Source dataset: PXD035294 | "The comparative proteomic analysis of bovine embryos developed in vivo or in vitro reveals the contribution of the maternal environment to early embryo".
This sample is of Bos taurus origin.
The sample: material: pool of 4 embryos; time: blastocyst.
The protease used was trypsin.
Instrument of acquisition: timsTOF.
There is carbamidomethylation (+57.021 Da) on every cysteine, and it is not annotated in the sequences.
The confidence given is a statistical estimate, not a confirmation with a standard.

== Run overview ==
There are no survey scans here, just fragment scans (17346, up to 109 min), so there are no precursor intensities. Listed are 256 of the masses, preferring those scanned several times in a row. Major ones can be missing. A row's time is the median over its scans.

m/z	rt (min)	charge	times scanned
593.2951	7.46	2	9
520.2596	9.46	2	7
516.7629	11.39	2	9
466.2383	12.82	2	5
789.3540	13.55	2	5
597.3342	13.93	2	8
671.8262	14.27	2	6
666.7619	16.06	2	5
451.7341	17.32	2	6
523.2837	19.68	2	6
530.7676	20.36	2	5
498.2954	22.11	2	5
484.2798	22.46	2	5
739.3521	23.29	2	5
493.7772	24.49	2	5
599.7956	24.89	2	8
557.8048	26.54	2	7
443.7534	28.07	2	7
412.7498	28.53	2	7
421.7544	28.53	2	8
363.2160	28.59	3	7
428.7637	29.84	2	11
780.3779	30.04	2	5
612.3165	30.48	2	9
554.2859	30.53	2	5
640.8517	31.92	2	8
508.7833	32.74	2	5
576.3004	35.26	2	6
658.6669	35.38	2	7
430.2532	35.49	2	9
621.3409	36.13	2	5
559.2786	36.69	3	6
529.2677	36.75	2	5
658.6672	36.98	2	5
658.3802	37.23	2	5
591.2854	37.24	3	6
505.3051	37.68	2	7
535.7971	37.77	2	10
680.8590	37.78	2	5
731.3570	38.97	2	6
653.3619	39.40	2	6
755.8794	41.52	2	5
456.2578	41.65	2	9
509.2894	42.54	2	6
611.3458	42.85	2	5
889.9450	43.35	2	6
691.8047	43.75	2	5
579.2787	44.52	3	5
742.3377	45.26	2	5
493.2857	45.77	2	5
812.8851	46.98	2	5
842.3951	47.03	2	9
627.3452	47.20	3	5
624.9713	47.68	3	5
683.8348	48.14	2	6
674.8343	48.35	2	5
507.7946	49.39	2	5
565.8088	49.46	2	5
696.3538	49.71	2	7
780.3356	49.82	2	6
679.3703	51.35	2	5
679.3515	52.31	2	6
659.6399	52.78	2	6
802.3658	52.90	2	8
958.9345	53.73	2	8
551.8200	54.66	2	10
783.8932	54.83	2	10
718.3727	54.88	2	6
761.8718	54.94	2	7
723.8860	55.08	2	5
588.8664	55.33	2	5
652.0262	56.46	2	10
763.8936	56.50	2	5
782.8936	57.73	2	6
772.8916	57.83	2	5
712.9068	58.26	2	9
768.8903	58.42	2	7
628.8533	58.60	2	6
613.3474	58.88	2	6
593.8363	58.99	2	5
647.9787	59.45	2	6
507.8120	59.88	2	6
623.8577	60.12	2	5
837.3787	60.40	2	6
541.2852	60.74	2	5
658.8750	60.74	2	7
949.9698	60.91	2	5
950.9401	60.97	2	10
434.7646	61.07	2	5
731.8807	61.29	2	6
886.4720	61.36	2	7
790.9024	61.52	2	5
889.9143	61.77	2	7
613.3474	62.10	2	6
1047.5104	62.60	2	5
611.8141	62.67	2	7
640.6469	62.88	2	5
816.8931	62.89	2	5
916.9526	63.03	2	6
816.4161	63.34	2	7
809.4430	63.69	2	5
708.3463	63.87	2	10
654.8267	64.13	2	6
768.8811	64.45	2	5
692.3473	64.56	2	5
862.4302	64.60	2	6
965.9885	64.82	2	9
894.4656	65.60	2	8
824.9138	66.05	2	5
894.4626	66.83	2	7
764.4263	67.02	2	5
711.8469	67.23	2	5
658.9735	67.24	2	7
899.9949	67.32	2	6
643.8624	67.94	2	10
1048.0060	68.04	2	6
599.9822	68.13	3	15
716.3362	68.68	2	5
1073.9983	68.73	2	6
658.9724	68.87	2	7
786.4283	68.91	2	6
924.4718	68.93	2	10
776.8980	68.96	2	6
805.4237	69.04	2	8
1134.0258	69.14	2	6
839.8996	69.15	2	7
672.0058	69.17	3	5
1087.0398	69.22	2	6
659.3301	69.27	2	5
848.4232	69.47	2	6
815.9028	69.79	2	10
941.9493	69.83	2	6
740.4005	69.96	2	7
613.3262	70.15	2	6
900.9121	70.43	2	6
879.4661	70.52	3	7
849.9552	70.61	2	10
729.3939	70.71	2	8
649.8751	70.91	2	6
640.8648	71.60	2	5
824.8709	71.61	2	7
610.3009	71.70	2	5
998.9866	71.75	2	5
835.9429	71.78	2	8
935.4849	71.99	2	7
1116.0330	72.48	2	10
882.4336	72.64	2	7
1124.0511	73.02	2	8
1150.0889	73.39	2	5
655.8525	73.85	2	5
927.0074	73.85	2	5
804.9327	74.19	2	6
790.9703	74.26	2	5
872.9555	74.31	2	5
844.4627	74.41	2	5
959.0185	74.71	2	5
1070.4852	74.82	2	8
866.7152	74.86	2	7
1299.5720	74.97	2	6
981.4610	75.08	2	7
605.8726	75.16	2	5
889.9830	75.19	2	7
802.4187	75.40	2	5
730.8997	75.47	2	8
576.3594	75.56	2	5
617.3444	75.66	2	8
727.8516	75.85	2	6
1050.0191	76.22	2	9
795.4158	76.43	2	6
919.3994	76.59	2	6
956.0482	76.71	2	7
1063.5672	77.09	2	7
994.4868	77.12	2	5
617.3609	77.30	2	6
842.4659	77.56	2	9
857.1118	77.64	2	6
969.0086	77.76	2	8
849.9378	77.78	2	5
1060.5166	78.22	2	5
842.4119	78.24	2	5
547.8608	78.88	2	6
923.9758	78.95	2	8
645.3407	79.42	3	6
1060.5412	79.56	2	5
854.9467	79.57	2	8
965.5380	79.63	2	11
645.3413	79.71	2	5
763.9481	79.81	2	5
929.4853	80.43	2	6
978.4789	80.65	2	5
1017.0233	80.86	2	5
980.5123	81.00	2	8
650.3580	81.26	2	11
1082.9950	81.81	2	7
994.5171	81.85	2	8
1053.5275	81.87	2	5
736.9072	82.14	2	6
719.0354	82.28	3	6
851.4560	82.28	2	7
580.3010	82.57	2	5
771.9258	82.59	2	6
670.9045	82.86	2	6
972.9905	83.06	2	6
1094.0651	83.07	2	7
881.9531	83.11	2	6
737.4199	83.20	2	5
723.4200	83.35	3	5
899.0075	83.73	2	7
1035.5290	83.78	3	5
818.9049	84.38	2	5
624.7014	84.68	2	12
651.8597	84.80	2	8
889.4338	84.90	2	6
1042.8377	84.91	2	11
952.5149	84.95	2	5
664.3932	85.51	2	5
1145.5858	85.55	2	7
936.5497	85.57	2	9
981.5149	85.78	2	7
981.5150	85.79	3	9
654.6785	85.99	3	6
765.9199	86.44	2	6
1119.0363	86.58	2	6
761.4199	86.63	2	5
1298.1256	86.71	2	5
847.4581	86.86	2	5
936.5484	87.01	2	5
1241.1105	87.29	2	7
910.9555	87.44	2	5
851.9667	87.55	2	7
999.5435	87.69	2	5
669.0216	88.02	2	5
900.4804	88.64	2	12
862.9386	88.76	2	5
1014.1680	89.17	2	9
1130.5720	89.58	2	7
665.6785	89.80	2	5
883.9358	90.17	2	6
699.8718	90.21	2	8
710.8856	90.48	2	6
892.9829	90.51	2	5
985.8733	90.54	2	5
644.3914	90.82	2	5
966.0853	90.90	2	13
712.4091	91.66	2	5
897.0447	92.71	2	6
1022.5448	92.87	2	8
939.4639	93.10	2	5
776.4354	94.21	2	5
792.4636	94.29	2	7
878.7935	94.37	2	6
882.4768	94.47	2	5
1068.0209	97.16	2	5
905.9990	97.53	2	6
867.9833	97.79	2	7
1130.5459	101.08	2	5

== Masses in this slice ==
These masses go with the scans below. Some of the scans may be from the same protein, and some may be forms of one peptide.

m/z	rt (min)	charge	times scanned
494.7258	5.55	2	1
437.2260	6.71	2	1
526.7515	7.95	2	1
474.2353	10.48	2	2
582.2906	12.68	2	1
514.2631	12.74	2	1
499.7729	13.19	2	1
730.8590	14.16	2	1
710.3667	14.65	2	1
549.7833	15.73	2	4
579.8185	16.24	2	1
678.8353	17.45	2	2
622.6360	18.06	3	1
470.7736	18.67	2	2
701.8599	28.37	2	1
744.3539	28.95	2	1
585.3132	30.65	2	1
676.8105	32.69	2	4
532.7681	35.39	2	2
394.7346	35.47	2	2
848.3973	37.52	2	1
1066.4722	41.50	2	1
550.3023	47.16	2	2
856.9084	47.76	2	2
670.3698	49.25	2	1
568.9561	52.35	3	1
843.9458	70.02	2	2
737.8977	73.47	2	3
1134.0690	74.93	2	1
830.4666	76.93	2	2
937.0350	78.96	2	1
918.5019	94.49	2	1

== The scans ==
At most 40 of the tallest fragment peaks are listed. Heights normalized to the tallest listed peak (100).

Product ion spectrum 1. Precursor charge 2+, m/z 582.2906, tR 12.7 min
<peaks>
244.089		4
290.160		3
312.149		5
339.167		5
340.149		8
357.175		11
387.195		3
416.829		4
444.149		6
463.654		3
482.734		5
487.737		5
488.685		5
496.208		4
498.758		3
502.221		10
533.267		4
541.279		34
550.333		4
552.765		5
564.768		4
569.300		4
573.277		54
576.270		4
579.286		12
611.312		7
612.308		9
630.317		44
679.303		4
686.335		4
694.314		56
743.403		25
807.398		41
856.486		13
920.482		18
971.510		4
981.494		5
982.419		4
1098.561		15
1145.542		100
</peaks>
Peak labels: {"579.286": "y4", "694.314": "y5", "807.398": "y6", "920.482": "y7", "244.089": "b2", "357.175": "b3", "630.317": "y5-CH4SO", "743.403": "y6-CH4SO", "856.486": "y7-CH4SO", "971.510": "y8-CH4SO", "339.167": "b3-H2O", "340.149": "b3-NH3", "573.277": "prec-H2O^2+"}
Sequence: QDILDEM[+15.9949]RK (prob. 99%)

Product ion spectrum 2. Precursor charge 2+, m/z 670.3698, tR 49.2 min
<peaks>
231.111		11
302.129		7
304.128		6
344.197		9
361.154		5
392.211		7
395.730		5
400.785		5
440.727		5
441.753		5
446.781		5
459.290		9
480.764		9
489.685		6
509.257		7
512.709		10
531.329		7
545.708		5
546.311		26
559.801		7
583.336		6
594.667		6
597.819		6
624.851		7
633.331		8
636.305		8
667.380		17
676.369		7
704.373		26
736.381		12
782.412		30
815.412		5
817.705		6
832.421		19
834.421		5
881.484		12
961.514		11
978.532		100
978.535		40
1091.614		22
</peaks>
Peak labels: {"459.290": "y4", "667.380": "y6", "782.412": "y7", "881.484": "y8", "978.535": "y9", "1091.614": "y10", "546.311": "y10^2+", "961.514": "y9-NH3", "480.764": "y9-H2O^2+", "231.111": "b2-H2O", "344.197": "b3-H2O", "633.331": "int PVDHAL"}
Sequence: FTLPVDHALAQK (prob. 99%)

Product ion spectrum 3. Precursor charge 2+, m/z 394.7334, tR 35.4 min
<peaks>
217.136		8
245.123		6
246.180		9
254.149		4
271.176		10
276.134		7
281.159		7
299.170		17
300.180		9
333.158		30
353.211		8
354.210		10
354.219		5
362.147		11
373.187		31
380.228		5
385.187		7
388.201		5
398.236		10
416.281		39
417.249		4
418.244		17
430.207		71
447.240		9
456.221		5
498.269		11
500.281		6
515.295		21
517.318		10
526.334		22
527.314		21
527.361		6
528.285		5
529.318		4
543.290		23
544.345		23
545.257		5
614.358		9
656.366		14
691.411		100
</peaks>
Peak labels: {"246.180": "y2", "416.281": "y4", "544.345": "y5", "691.411": "y6", "373.187": "b3", "543.290": "b5", "527.314": "y5-NH3", "217.136": "a2", "515.295": "a5", "276.134": "int FQ", "299.170": "int QAV", "398.236": "int QAVV"}
Sequence: PFQAVVK (prob. 70%); anything else (prob. 30%)

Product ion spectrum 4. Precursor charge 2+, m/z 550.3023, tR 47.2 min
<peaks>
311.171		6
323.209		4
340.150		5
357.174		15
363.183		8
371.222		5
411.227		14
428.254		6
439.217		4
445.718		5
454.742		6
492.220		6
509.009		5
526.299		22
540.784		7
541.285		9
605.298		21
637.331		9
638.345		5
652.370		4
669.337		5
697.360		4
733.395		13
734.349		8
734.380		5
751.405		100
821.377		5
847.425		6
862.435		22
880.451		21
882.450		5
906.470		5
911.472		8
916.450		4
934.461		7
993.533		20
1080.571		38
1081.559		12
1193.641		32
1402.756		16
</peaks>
Peak labels: no assignments
Sequence: unknown

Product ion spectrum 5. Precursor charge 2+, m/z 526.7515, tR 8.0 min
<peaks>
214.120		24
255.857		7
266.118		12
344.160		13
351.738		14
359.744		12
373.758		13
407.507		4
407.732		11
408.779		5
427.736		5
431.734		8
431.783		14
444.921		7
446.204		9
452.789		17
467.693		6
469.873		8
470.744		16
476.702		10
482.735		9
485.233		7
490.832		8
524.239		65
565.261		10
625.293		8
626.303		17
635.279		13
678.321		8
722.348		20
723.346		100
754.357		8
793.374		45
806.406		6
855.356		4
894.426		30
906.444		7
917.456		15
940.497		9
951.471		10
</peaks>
Peak labels: {"524.239": "y4", "625.293": "y5", "722.348": "y6", "793.374": "y7", "894.426": "y8", "951.471": "y9", "344.160": "y3-NH3"}
Sequence: TGTAPTYEGR (prob. 99%)

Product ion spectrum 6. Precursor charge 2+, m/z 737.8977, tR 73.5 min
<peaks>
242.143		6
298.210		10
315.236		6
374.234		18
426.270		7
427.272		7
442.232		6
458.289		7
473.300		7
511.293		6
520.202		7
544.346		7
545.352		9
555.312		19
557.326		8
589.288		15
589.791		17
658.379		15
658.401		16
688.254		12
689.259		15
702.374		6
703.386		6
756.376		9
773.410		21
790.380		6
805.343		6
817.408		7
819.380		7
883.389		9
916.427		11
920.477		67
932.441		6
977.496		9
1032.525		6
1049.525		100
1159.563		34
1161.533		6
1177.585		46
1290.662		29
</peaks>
Peak labels: {"374.234": "y3", "473.300": "y4", "544.346": "y5", "658.379": "y6", "773.410": "y7", "920.477": "y8", "1049.525": "y9", "1177.585": "y10", "589.288": "y10^2+", "1290.662": "y11", "298.210": "b3", "426.270": "b4", "555.312": "b5", "702.374": "b6", "817.408": "b7", "756.376": "y7-NH3", "1159.563": "y10-H2O", "520.202": "int QEFD", "589.791": "y10^2+ isotope"}
Sequence: ALLQEFDNAVLNK (prob. 99%)

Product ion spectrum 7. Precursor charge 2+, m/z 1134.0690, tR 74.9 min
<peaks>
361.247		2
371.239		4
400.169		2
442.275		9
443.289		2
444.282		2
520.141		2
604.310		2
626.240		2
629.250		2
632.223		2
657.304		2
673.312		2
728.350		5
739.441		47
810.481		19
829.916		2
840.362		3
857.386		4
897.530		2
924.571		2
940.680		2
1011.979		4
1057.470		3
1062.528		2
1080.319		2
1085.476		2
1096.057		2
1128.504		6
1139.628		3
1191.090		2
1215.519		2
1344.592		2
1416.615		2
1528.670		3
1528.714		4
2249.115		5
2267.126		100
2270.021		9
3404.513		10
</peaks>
Peak labels: {"371.239": "y3", "442.275": "y4", "739.441": "y7", "810.481": "y8", "1139.628": "y11", "728.350": "b6", "857.386": "b7", "1057.470": "b9", "1128.504": "b10", "1215.519": "b11", "1344.592": "b12", "1528.714": "b14", "1011.979": "y19-H2O^2+", "840.362": "b7-NH3", "2267.126": "prec"}
Sequence: LLEENEEEAASELAPSLAPVR (prob. 99%)

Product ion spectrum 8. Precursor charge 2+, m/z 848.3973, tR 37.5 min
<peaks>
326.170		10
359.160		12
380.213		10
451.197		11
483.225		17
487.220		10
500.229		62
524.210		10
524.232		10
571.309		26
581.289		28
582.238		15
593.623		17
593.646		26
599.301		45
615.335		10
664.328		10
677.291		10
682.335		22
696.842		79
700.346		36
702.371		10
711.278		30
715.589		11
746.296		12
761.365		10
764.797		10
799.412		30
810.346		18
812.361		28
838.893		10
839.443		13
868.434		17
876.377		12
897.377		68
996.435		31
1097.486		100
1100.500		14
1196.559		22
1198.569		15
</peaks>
Peak labels: {"582.238": "y4", "711.278": "y5", "810.346": "y6", "897.377": "y7", "996.435": "y8", "1097.486": "y9", "1196.559": "y10", "696.842": "y12^2+", "761.365": "y13^2+", "500.229": "b5", "599.301": "b6", "700.346": "b7", "799.412": "b8", "581.289": "b6-H2O", "682.335": "b7-H2O", "868.434": "b9-H2O", "571.309": "a6", "326.170": "int EPV"}
Sequence: SSEPVVTVSVECQM[+15.9949]K (prob. 99%)

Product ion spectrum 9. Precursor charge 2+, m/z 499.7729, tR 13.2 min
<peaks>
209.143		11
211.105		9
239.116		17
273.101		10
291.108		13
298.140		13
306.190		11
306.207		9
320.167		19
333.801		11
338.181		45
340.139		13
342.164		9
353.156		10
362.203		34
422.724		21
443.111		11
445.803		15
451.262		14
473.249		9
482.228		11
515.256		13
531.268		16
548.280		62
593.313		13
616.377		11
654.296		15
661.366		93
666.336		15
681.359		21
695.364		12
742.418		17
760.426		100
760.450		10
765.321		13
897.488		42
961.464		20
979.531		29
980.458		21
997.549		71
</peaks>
Peak labels: {"362.203": "y4", "548.280": "y5", "661.366": "y6", "760.426": "y7", "897.488": "y8", "239.116": "b2", "338.181": "b3", "451.262": "b4", "742.418": "y7-H2O", "320.167": "b3-H2O"}
Sequence: THVIWGASK (prob. 99%)

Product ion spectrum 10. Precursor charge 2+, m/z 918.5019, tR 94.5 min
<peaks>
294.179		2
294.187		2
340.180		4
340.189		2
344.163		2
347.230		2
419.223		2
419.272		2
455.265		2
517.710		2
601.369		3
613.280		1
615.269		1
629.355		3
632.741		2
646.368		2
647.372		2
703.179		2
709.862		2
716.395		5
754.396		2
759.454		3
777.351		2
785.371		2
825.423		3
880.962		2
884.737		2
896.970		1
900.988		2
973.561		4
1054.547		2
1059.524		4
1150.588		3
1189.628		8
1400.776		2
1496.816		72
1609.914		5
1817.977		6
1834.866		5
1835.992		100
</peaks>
Peak labels: {"347.230": "y3", "646.368": "y6", "759.454": "y7", "973.561": "y9", "1189.628": "y11", "1496.816": "y14", "1609.914": "y15", "340.189": "b3", "647.372": "b6", "419.223": "b4-H2O", "629.355": "b6-H2O", "716.395": "b7-H2O", "1059.524": "b10-H2O", "1835.992": "prec"}
Sequence: EPLPPLSEDVLLDALSK (prob. 90%)

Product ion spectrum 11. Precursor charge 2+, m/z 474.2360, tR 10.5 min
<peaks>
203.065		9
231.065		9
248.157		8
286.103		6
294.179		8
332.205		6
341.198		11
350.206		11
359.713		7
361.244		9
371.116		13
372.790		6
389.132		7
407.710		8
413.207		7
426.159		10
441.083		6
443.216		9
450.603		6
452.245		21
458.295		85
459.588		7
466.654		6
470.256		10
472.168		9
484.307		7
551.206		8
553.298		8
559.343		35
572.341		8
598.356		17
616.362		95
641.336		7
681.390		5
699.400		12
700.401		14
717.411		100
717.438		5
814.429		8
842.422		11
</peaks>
Peak labels: {"248.157": "y2", "361.244": "y3", "458.295": "y4", "559.343": "y5", "616.362": "y6", "717.411": "y7", "231.065": "b2", "389.132": "b4", "598.356": "y6-H2O", "699.400": "y7-H2O", "350.206": "y7-H2O^2+", "814.429": "y8-H2O", "371.116": "b4-H2O", "472.168": "b5-H2O", "203.065": "a2"}
Sequence: DDTGTPITK (prob. 99%)

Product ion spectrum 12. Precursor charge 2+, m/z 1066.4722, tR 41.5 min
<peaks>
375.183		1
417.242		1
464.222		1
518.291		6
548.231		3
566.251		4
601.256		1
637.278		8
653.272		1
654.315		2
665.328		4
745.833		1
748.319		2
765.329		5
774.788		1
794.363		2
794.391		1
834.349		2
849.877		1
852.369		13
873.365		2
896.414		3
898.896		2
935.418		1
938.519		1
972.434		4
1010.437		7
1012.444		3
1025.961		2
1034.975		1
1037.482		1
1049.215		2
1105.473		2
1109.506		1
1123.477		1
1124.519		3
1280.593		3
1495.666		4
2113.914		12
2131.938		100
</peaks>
Peak labels: {"417.242": "y3", "518.291": "y4", "665.328": "y5", "794.363": "y6", "1010.437": "y8", "1109.506": "y9", "1280.593": "y11", "1495.666": "y13", "898.896": "y16^2+", "972.434": "y17^2+", "566.251": "b5", "637.278": "b6", "765.329": "b7", "852.369": "b8", "548.231": "b5-H2O", "748.319": "b7-NH3", "834.349": "b8-H2O", "1105.473": "b11-NH3", "2131.938": "prec"}
Sequence: STFTEAQSGNVDTEM[+15.9949]TLER (prob. 99%)

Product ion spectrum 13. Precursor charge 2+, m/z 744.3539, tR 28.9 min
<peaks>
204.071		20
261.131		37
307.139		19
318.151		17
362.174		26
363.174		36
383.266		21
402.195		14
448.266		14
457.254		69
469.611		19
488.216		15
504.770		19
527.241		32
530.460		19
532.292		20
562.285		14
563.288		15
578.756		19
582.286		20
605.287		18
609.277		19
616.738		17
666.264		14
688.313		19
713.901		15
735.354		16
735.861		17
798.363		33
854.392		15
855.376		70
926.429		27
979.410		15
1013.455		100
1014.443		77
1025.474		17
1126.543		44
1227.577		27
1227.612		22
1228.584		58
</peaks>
Peak labels: {"582.286": "y5", "798.363": "y7", "855.376": "y8", "926.429": "y9", "1013.455": "y10", "1126.543": "y11", "261.131": "b2", "362.174": "b3", "562.285": "b5", "1227.577": "b12", "402.195": "y4-NH3", "605.287": "y12-H2O^2+", "457.254": "b4-H2O", "735.354": "prec-H2O^2+", "735.861": "prec-H2O^2+ isotope"}
Sequence: IM[+15.9949]TISAGDTYASNK (prob. 99%)

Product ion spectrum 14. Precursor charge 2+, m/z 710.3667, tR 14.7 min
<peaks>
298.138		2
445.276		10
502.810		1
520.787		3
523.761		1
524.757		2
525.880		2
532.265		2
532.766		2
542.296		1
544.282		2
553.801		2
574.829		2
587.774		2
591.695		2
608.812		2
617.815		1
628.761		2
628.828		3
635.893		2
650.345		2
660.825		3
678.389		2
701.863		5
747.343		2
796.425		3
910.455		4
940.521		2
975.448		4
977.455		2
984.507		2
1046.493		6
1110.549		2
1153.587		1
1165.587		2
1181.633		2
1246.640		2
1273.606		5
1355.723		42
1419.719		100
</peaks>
Peak labels: {"445.276": "y4", "660.825": "y11^2+", "747.343": "b6", "975.448": "b8", "1046.493": "b9", "587.774": "b10^2+", "1273.606": "b11", "542.296": "y5-H2O", "940.521": "y8-NH3", "544.282": "y9-NH3^2+", "628.828": "y11-CH4SO^2+", "298.138": "b3-H2O", "796.425": "b7-CH4SO", "1110.549": "b10-CH4SO", "1419.719": "prec"}
Sequence: VSEM[+15.9949]QRLDAQVK (prob. 99%)

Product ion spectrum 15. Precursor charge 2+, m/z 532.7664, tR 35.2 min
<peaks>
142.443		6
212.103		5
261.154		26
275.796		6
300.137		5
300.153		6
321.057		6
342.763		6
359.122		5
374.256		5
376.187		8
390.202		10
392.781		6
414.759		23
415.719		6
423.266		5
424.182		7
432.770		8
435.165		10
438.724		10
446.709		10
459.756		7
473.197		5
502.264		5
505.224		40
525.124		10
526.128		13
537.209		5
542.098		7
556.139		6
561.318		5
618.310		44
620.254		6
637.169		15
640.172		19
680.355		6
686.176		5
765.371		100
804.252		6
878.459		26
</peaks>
Peak labels: {"261.154": "y2", "390.202": "y3", "505.224": "y4", "618.310": "y5", "765.371": "y6", "878.459": "y7", "300.153": "b3", "376.187": "int FLD"}
Sequence: GEIFLDENK (prob. 99%)

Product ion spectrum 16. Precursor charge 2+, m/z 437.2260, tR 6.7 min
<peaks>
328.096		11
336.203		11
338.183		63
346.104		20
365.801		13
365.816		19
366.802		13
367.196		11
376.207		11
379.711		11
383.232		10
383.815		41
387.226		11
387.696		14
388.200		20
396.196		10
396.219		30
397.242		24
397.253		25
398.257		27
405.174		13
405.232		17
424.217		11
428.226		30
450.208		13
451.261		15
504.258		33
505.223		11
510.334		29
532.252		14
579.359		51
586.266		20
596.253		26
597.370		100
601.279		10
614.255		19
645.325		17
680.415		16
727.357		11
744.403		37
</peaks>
Peak labels: {"397.253": "y3", "510.334": "y4", "597.370": "y5", "744.403": "y6", "614.255": "b5", "579.359": "y5-H2O", "346.104": "b3-H2O", "596.253": "b5-H2O", "586.266": "a5", "428.226": "prec-H2O^2+", "338.183": "int SLH", "451.261": "int SLHL"}
Sequence: EM[+15.9949]SLHLK (prob. 99%)

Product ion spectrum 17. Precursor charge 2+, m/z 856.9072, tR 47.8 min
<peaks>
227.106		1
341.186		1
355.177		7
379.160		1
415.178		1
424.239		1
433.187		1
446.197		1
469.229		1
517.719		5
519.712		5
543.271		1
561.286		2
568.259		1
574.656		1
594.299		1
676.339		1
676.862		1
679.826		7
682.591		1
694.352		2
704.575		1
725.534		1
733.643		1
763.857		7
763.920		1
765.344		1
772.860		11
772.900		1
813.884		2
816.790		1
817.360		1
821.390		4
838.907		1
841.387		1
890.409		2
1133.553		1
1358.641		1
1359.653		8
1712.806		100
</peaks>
Peak labels: {"561.286": "y5", "890.409": "y8", "1358.641": "y12", "679.826": "y12^2+", "772.860": "y13^2+", "821.390": "y14^2+", "355.177": "b3", "694.352": "b6", "543.271": "y5-H2O", "763.857": "y13-H2O^2+", "676.339": "b6-H2O", "1712.806": "prec", "415.178": "int PTSE", "469.229": "int PELE"}
Sequence: APWPELENSQPTSEK (prob. 90%)

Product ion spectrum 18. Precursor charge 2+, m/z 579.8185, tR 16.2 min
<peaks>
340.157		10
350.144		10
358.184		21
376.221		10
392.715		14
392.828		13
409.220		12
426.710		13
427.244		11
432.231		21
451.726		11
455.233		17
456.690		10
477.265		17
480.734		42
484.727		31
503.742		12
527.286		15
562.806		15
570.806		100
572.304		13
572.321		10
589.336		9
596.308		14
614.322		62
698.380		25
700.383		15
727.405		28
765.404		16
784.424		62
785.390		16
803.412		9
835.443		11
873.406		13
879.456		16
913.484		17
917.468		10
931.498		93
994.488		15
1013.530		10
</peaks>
Peak labels: {"376.221": "y3", "477.265": "y4", "614.322": "y5", "727.405": "y6", "784.424": "y7", "392.715": "y7^2+", "931.498": "y8", "432.231": "b4", "596.308": "y5-H2O", "913.484": "y8-H2O", "1013.530": "y9-NH3", "765.404": "b7-H2O", "570.806": "prec-H2O^2+", "340.157": "int HTT", "409.220": "int GIHT"}
Sequence: QVFGIHTTQK (prob. 99%)

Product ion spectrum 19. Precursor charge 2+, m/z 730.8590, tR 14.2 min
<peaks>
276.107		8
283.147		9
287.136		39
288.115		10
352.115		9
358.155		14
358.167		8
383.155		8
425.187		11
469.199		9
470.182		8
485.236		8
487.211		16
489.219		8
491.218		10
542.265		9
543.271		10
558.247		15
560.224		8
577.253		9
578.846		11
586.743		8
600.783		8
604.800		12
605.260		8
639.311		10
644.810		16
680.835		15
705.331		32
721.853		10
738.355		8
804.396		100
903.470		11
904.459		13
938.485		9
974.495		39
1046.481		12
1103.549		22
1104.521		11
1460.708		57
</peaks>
Peak labels: {"485.236": "y5", "542.265": "y6", "705.331": "y7", "804.396": "y8", "903.470": "y9", "974.495": "y10", "1103.549": "y11", "644.810": "y13^2+", "287.136": "b3", "358.167": "b4", "487.211": "b5", "558.247": "b6", "543.271": "y11-H2O^2+", "469.199": "b5-H2O", "470.182": "b5-NH3", "639.311": "b7-H2O", "577.253": "b12-NH3^2+", "721.853": "prec-H2O^2+", "1460.708": "prec"}
Sequence: TANAEAVVYGHGSGK (prob. 99%)

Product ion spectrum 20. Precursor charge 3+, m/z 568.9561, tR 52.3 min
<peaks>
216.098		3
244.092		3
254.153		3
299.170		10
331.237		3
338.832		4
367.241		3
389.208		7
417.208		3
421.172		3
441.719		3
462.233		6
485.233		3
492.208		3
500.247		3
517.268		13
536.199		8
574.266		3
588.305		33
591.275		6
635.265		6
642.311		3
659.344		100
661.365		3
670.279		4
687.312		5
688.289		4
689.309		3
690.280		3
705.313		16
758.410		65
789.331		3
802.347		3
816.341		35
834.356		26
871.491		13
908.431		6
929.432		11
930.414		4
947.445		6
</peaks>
Peak labels: {"389.208": "y3", "517.268": "y4", "588.305": "y5", "659.344": "y6", "758.410": "y7", "871.491": "y8", "299.170": "b3", "462.233": "b4", "591.275": "b5", "705.313": "b6", "834.356": "b7", "947.445": "b8", "500.247": "y4-NH3", "642.311": "y6-NH3", "687.312": "b6-H2O", "688.289": "b6-NH3", "816.341": "b7-H2O", "929.432": "b8-H2O", "930.414": "b8-NH3", "216.098": "int EN-CO", "244.092": "int EN", "536.199": "int YENE"}
Sequence: QAVYENELVAAQDVR (prob. 75%); anything else (prob. 25%)

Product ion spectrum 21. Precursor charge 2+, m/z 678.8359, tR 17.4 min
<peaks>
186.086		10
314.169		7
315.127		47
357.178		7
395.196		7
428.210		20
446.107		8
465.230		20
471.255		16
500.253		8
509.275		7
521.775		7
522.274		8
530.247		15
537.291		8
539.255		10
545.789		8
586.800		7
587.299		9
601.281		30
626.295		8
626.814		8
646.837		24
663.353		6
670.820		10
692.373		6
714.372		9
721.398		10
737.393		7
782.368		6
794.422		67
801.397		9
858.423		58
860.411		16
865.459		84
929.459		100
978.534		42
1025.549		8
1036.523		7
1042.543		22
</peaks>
Peak labels: {"530.247": "y4", "601.281": "y5", "714.372": "y6", "801.397": "y7", "858.423": "y8", "929.459": "y9", "465.230": "y9^2+", "1042.543": "y10", "521.775": "y10^2+", "186.086": "b2", "315.127": "b3", "428.210": "b4", "794.422": "y8-CH4SO", "865.459": "y9-CH4SO", "646.837": "prec-CH4SO^2+", "314.169": "int AEI", "522.274": "y10^2+ isotope"}
Sequence: NAEIAGSIAAHM[+15.9949]R (prob. 99%)

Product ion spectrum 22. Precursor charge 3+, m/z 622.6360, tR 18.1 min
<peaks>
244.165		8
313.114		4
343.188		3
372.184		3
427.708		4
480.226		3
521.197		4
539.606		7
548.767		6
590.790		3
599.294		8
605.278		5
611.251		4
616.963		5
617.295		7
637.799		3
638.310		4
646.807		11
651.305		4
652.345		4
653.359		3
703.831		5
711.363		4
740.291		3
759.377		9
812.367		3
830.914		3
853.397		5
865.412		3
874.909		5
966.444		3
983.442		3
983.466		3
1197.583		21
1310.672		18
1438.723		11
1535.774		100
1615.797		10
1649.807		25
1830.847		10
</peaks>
Peak labels: {"244.165": "y2", "652.345": "y5", "427.708": "y7^2+", "983.442": "y8", "548.767": "y9^2+", "1197.583": "y10", "599.294": "y10^2+", "1310.672": "y11", "1438.723": "y12", "1535.774": "y13", "1649.807": "y14", "590.790": "y10-NH3^2+", "711.363": "y12-NH3^2+", "759.377": "y13-H2O^2+", "313.114": "b3-H2O", "651.305": "b6-H2O", "616.963": "prec-NH3^3+", "617.295": "prec-NH3^3+ isotope"}
Sequence: ESNPQLTIESDHRDPK (prob. 99%)

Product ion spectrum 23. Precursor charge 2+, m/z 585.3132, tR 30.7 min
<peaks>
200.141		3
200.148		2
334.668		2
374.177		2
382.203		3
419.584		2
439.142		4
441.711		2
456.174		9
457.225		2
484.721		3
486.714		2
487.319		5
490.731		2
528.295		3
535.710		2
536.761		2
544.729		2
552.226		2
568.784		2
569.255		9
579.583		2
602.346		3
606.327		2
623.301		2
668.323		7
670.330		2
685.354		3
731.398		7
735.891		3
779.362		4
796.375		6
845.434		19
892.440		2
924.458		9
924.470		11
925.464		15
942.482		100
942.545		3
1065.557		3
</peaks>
Peak labels: {"487.319": "y4", "602.346": "y5", "731.398": "y6", "845.434": "y7", "942.482": "y8", "528.295": "y9^2+", "796.375": "b7", "924.470": "y8-H2O", "925.464": "y8-NH3", "779.362": "b7-NH3", "200.141": "a2", "457.225": "int EDIV", "569.255": "int PNEDI", "668.323": "int PNEDIV"}
Sequence: NLPNEDIVQK (prob. 99%)

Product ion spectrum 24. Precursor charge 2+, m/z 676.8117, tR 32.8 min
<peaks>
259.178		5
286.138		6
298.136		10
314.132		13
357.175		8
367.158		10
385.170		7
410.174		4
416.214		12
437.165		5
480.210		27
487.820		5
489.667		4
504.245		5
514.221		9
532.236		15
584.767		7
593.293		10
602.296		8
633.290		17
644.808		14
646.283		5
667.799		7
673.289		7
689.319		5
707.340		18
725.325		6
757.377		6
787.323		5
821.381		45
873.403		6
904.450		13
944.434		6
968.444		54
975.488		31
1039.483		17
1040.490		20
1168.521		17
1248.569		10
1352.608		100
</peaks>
Peak labels: {"480.210": "y4", "593.293": "y5", "707.340": "y6", "821.381": "y7", "968.444": "y8", "1039.483": "y9", "1168.521": "y10", "584.767": "y10^2+", "633.290": "y11^2+", "314.132": "b3", "385.170": "b4", "532.236": "b5", "646.283": "b6", "873.403": "b8", "944.434": "b9", "416.214": "y4-CH4SO", "689.319": "y6-H2O", "757.377": "y7-CH4SO", "904.450": "y8-CH4SO", "975.488": "y9-CH4SO", "367.158": "b4-H2O", "514.221": "b5-H2O", "286.138": "a3", "357.175": "a4", "504.245": "a5", "644.808": "prec-CH4SO^2+", "667.799": "prec-H2O^2+", "1352.608": "prec", "298.136": "int PEA", "673.289": "int PEAFNN", "1040.490": "y9 isotope"}
Sequence: SPEAFNNLAM[+15.9949]DK (prob. 99%)

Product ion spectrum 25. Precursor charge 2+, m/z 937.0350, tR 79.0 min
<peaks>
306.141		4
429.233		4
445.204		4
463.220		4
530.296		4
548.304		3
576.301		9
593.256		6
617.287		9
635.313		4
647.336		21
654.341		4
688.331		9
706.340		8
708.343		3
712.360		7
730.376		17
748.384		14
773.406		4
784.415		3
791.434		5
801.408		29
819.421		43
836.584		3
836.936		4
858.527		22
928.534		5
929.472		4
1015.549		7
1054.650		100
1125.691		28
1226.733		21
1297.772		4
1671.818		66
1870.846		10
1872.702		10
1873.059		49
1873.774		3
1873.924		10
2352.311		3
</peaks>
Peak labels: {"858.527": "y8", "1054.650": "y10", "1125.691": "y11", "1226.733": "y12", "1297.772": "y13", "429.233": "b4", "576.301": "b5", "647.336": "b6", "748.384": "b7", "819.421": "b8", "1015.549": "b10", "730.376": "b7-H2O", "801.408": "b8-H2O", "548.304": "a5", "928.534": "prec-NH3^2+", "1873.059": "prec", "463.220": "int LDSF"}
Sequence: ILDSFATAPVPTTTVVLK (prob. 90%)

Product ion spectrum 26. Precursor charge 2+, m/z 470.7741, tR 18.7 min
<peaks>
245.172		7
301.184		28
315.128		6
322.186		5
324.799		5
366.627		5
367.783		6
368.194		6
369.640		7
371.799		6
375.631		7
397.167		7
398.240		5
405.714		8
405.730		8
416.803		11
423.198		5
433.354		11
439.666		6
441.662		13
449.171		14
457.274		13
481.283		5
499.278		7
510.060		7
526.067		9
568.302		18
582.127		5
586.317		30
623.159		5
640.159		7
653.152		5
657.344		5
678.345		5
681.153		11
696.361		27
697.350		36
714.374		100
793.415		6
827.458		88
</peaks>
Peak labels: {"301.184": "y3", "457.274": "y5", "586.317": "y6", "714.374": "y7", "827.458": "y8", "568.302": "y6-H2O", "696.361": "y7-H2O", "697.350": "y7-NH3", "315.128": "int QEG"}
Sequence: ILQEGVGPK (prob. 99%)

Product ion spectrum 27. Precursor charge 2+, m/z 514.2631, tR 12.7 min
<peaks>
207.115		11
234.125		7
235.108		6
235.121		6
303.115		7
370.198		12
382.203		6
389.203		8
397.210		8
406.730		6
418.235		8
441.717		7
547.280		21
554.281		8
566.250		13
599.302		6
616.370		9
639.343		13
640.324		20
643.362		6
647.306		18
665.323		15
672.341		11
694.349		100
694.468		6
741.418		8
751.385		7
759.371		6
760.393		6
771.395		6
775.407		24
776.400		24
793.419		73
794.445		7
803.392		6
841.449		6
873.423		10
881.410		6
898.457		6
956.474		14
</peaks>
Peak labels: {"418.235": "y3", "547.280": "y4", "694.349": "y5", "793.419": "y6", "397.210": "y6^2+", "956.474": "y7", "235.108": "b2", "881.410": "b7", "775.407": "y6-H2O", "776.400": "y6-NH3", "207.115": "a2"}
Sequence: AYVFERDK (prob. 99%)

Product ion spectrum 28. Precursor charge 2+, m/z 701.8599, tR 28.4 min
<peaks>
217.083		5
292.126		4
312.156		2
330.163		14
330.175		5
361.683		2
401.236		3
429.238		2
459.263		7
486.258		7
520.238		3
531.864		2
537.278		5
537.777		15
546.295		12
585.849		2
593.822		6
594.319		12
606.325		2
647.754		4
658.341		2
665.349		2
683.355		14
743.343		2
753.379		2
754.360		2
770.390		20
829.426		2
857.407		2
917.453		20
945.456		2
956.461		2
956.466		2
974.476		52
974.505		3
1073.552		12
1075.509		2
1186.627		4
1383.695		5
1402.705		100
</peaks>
Peak labels: {"459.263": "y5", "546.295": "y6", "683.355": "y7", "770.390": "y8", "917.453": "y9", "974.476": "y10", "1073.552": "y11", "537.278": "y11^2+", "1186.627": "y12", "593.822": "y12^2+", "658.341": "y13^2+", "217.083": "b2", "330.163": "b3", "429.238": "b4", "486.258": "b5", "857.407": "b8", "665.349": "y7-H2O", "753.379": "y8-NH3", "956.466": "y10-H2O", "312.156": "b3-H2O", "401.236": "a4", "1402.705": "prec", "292.126": "int GFS"}
Sequence: SEIVGFSHSGAVGR (prob. 99%)

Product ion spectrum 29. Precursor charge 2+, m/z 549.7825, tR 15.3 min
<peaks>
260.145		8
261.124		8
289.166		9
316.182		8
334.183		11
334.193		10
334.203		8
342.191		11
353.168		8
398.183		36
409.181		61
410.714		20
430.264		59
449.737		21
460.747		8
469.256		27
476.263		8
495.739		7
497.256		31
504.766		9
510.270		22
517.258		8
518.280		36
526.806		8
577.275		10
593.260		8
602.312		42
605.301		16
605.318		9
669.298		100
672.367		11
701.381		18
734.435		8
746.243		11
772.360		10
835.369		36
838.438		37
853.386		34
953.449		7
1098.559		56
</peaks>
Peak labels: {"430.264": "y4", "602.312": "y6", "701.381": "y7", "838.438": "y8", "476.263": "y9^2+", "261.124": "b2", "398.183": "b3", "497.256": "b4", "669.298": "b6", "853.386": "b8", "316.182": "y3-NH3", "342.191": "y7-H2O^2+", "410.714": "y8-H2O^2+", "605.301": "b6-CH4SO", "835.369": "b8-H2O", "469.256": "a4", "1098.559": "prec", "409.181": "int HVGD"}
Sequence: M[+15.9949]LHVGDPSVK (prob. 99%)

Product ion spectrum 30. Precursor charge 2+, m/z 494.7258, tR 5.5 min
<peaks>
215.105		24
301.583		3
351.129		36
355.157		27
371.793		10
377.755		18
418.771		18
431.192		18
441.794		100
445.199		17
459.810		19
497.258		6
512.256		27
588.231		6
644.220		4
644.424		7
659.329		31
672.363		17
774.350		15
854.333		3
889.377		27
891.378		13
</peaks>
Peak labels: {"512.256": "y4", "659.329": "y5", "774.350": "y6", "889.377": "y7", "445.199": "y7^2+", "215.105": "b2"}
Sequence: VDDFHEAR (prob. 99%)

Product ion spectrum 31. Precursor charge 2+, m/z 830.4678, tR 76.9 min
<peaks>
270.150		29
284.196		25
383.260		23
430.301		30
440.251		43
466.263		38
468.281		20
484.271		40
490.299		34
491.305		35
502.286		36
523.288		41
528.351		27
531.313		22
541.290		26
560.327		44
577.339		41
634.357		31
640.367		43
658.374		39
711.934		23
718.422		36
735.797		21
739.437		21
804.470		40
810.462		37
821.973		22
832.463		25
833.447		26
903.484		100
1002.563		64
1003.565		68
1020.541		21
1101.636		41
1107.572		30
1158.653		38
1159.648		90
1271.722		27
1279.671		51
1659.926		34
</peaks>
Peak labels: {"490.299": "y4", "832.463": "y8", "903.484": "y9", "1002.563": "y10", "1101.636": "y11", "1158.653": "y12", "1271.722": "y13", "502.286": "b5", "658.374": "b7", "484.271": "b5-H2O", "541.290": "b6-H2O", "640.367": "b7-H2O", "739.437": "b8-H2O", "810.462": "b9-H2O", "1659.926": "prec", "1003.565": "y10 isotope"}
Sequence: TVTSLGVVADGVAPVFK (prob. 90%)
Looks chimeric with: VALVTASTDGIGFAIAR (2+, m/z 831.46): b3 284.196, y8 804.470, y10 1020.541, y11 1107.572

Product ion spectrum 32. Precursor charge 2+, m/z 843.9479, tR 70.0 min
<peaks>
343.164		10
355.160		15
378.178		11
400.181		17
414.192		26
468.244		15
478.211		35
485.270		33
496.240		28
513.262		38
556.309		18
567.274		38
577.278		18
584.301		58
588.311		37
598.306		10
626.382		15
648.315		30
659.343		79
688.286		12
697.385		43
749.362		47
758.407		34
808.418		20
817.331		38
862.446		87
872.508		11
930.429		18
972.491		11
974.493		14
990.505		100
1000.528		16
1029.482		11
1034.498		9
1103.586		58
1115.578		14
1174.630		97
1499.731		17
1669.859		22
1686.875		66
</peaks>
Peak labels: {"478.211": "y4", "577.278": "y5", "648.315": "y6", "749.362": "y7", "862.446": "y8", "990.505": "y9", "1103.586": "y10", "1174.630": "y11", "400.181": "b4", "513.262": "b5", "584.301": "b6", "697.385": "b7", "972.491": "y9-H2O", "496.240": "b5-NH3", "567.274": "b6-NH3", "808.418": "b8-NH3", "485.270": "a5", "556.309": "a6", "1686.875": "prec"}
Sequence: VADNLAIQLTAVTDDK (prob. 99%)

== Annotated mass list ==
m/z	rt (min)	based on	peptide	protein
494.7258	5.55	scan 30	VDDFHEAR	UTP3
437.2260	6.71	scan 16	EM[+15.9949]SLHLK	NACHT domain-containing protein (A0A3Q1MRD1)
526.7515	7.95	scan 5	TGTAPTYEGR	PKP2
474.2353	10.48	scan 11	DDTGTPITK	SLC34A2
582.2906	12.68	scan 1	QDILDEM[+15.9949]RK	ENAH
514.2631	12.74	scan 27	AYVFERDK	SCARB2
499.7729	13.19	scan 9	THVIWGASK	ACCSL
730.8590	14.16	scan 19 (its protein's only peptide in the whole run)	TANAEAVVYGHGSGK	MRPS9 (rests on one peptide)
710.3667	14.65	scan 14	VSEM[+15.9949]QRLDAQVK	RPN1
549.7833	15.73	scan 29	M[+15.9949]LHVGDPSVK	PKP2
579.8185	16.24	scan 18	QVFGIHTTQK	KIF23
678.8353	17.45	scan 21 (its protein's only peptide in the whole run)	NAEIAGSIAAHM[+15.9949]R	SCO1 (rests on one peptide)
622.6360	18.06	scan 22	ESNPQLTIESDHRDPK	NACHT domain-containing protein (A0A3Q1MRD1)
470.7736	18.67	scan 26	ILQEGVGPK	HADHA
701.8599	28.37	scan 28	SEIVGFSHSGAVGR	PKP2
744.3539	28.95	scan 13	IM[+15.9949]TISAGDTYASNK	PKP2
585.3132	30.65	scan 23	NLPNEDIVQK	SON
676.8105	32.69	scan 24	SPEAFNNLAM[+15.9949]DK	SLC34A2
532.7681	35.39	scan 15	GEIFLDENK	PRXL2A
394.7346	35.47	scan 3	PFQAVVK (uncertain)	-
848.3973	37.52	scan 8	SSEPVVTVSVECQM[+15.9949]K	SON
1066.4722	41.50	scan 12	STFTEAQSGNVDTEM[+15.9949]TLER	PKP2
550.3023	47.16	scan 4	unknown	-
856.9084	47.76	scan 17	APWPELENSQPTSEK	SLC34A2
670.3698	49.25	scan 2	FTLPVDHALAQK	STEAP3
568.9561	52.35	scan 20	QAVYENELVAAQDVR (uncertain)	-
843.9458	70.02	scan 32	VADNLAIQLTAVTDDK	ILF3
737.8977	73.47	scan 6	ALLQEFDNAVLNK	KIF23
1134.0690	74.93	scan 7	LLEENEEEAASELAPSLAPVR	BAIAP2L1
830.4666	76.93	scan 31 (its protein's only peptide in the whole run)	TVTSLGVVADGVAPVFK	WBP4 (rests on one peptide)
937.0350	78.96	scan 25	ILDSFATAPVPTTTVVLK	SON
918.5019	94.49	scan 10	EPLPPLSEDVLLDALSK	Calpastatin (Q9XSX1)

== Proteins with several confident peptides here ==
- Scans 5, 12, 13, 28 and 29: 5 peptides of Plakophilin-2 (PKP2, A4IF71). These scans cover residues 110-119, 194-207, 328-346, 684-693 and 769-782 of its 828 residues.
- Scans 6 and 18: 2 peptides of Kinesin-like protein (KIF23, A5D7N6). These scans cover residues 77-86 and 525-537 of its 952 residues.
- Scans 8, 23 and 25: 3 peptides of Protein SON (SON, F1MYN8). These scans cover residues 55-64 and 239-271 of its 2422 residues.
- Scans 11, 17 and 24: 3 peptides of Sodium-dependent phosphate transport protein 2B (SLC34A2, Q27960). These scans cover residues 2-16, 38-46 and 657-668 of its 693 residues.
- Scans 16 and 22: 2 peptides of NACHT domain-containing protein (A0A3Q1MRD1). These scans cover residues 383-389 and 709-724 of its 735 residues.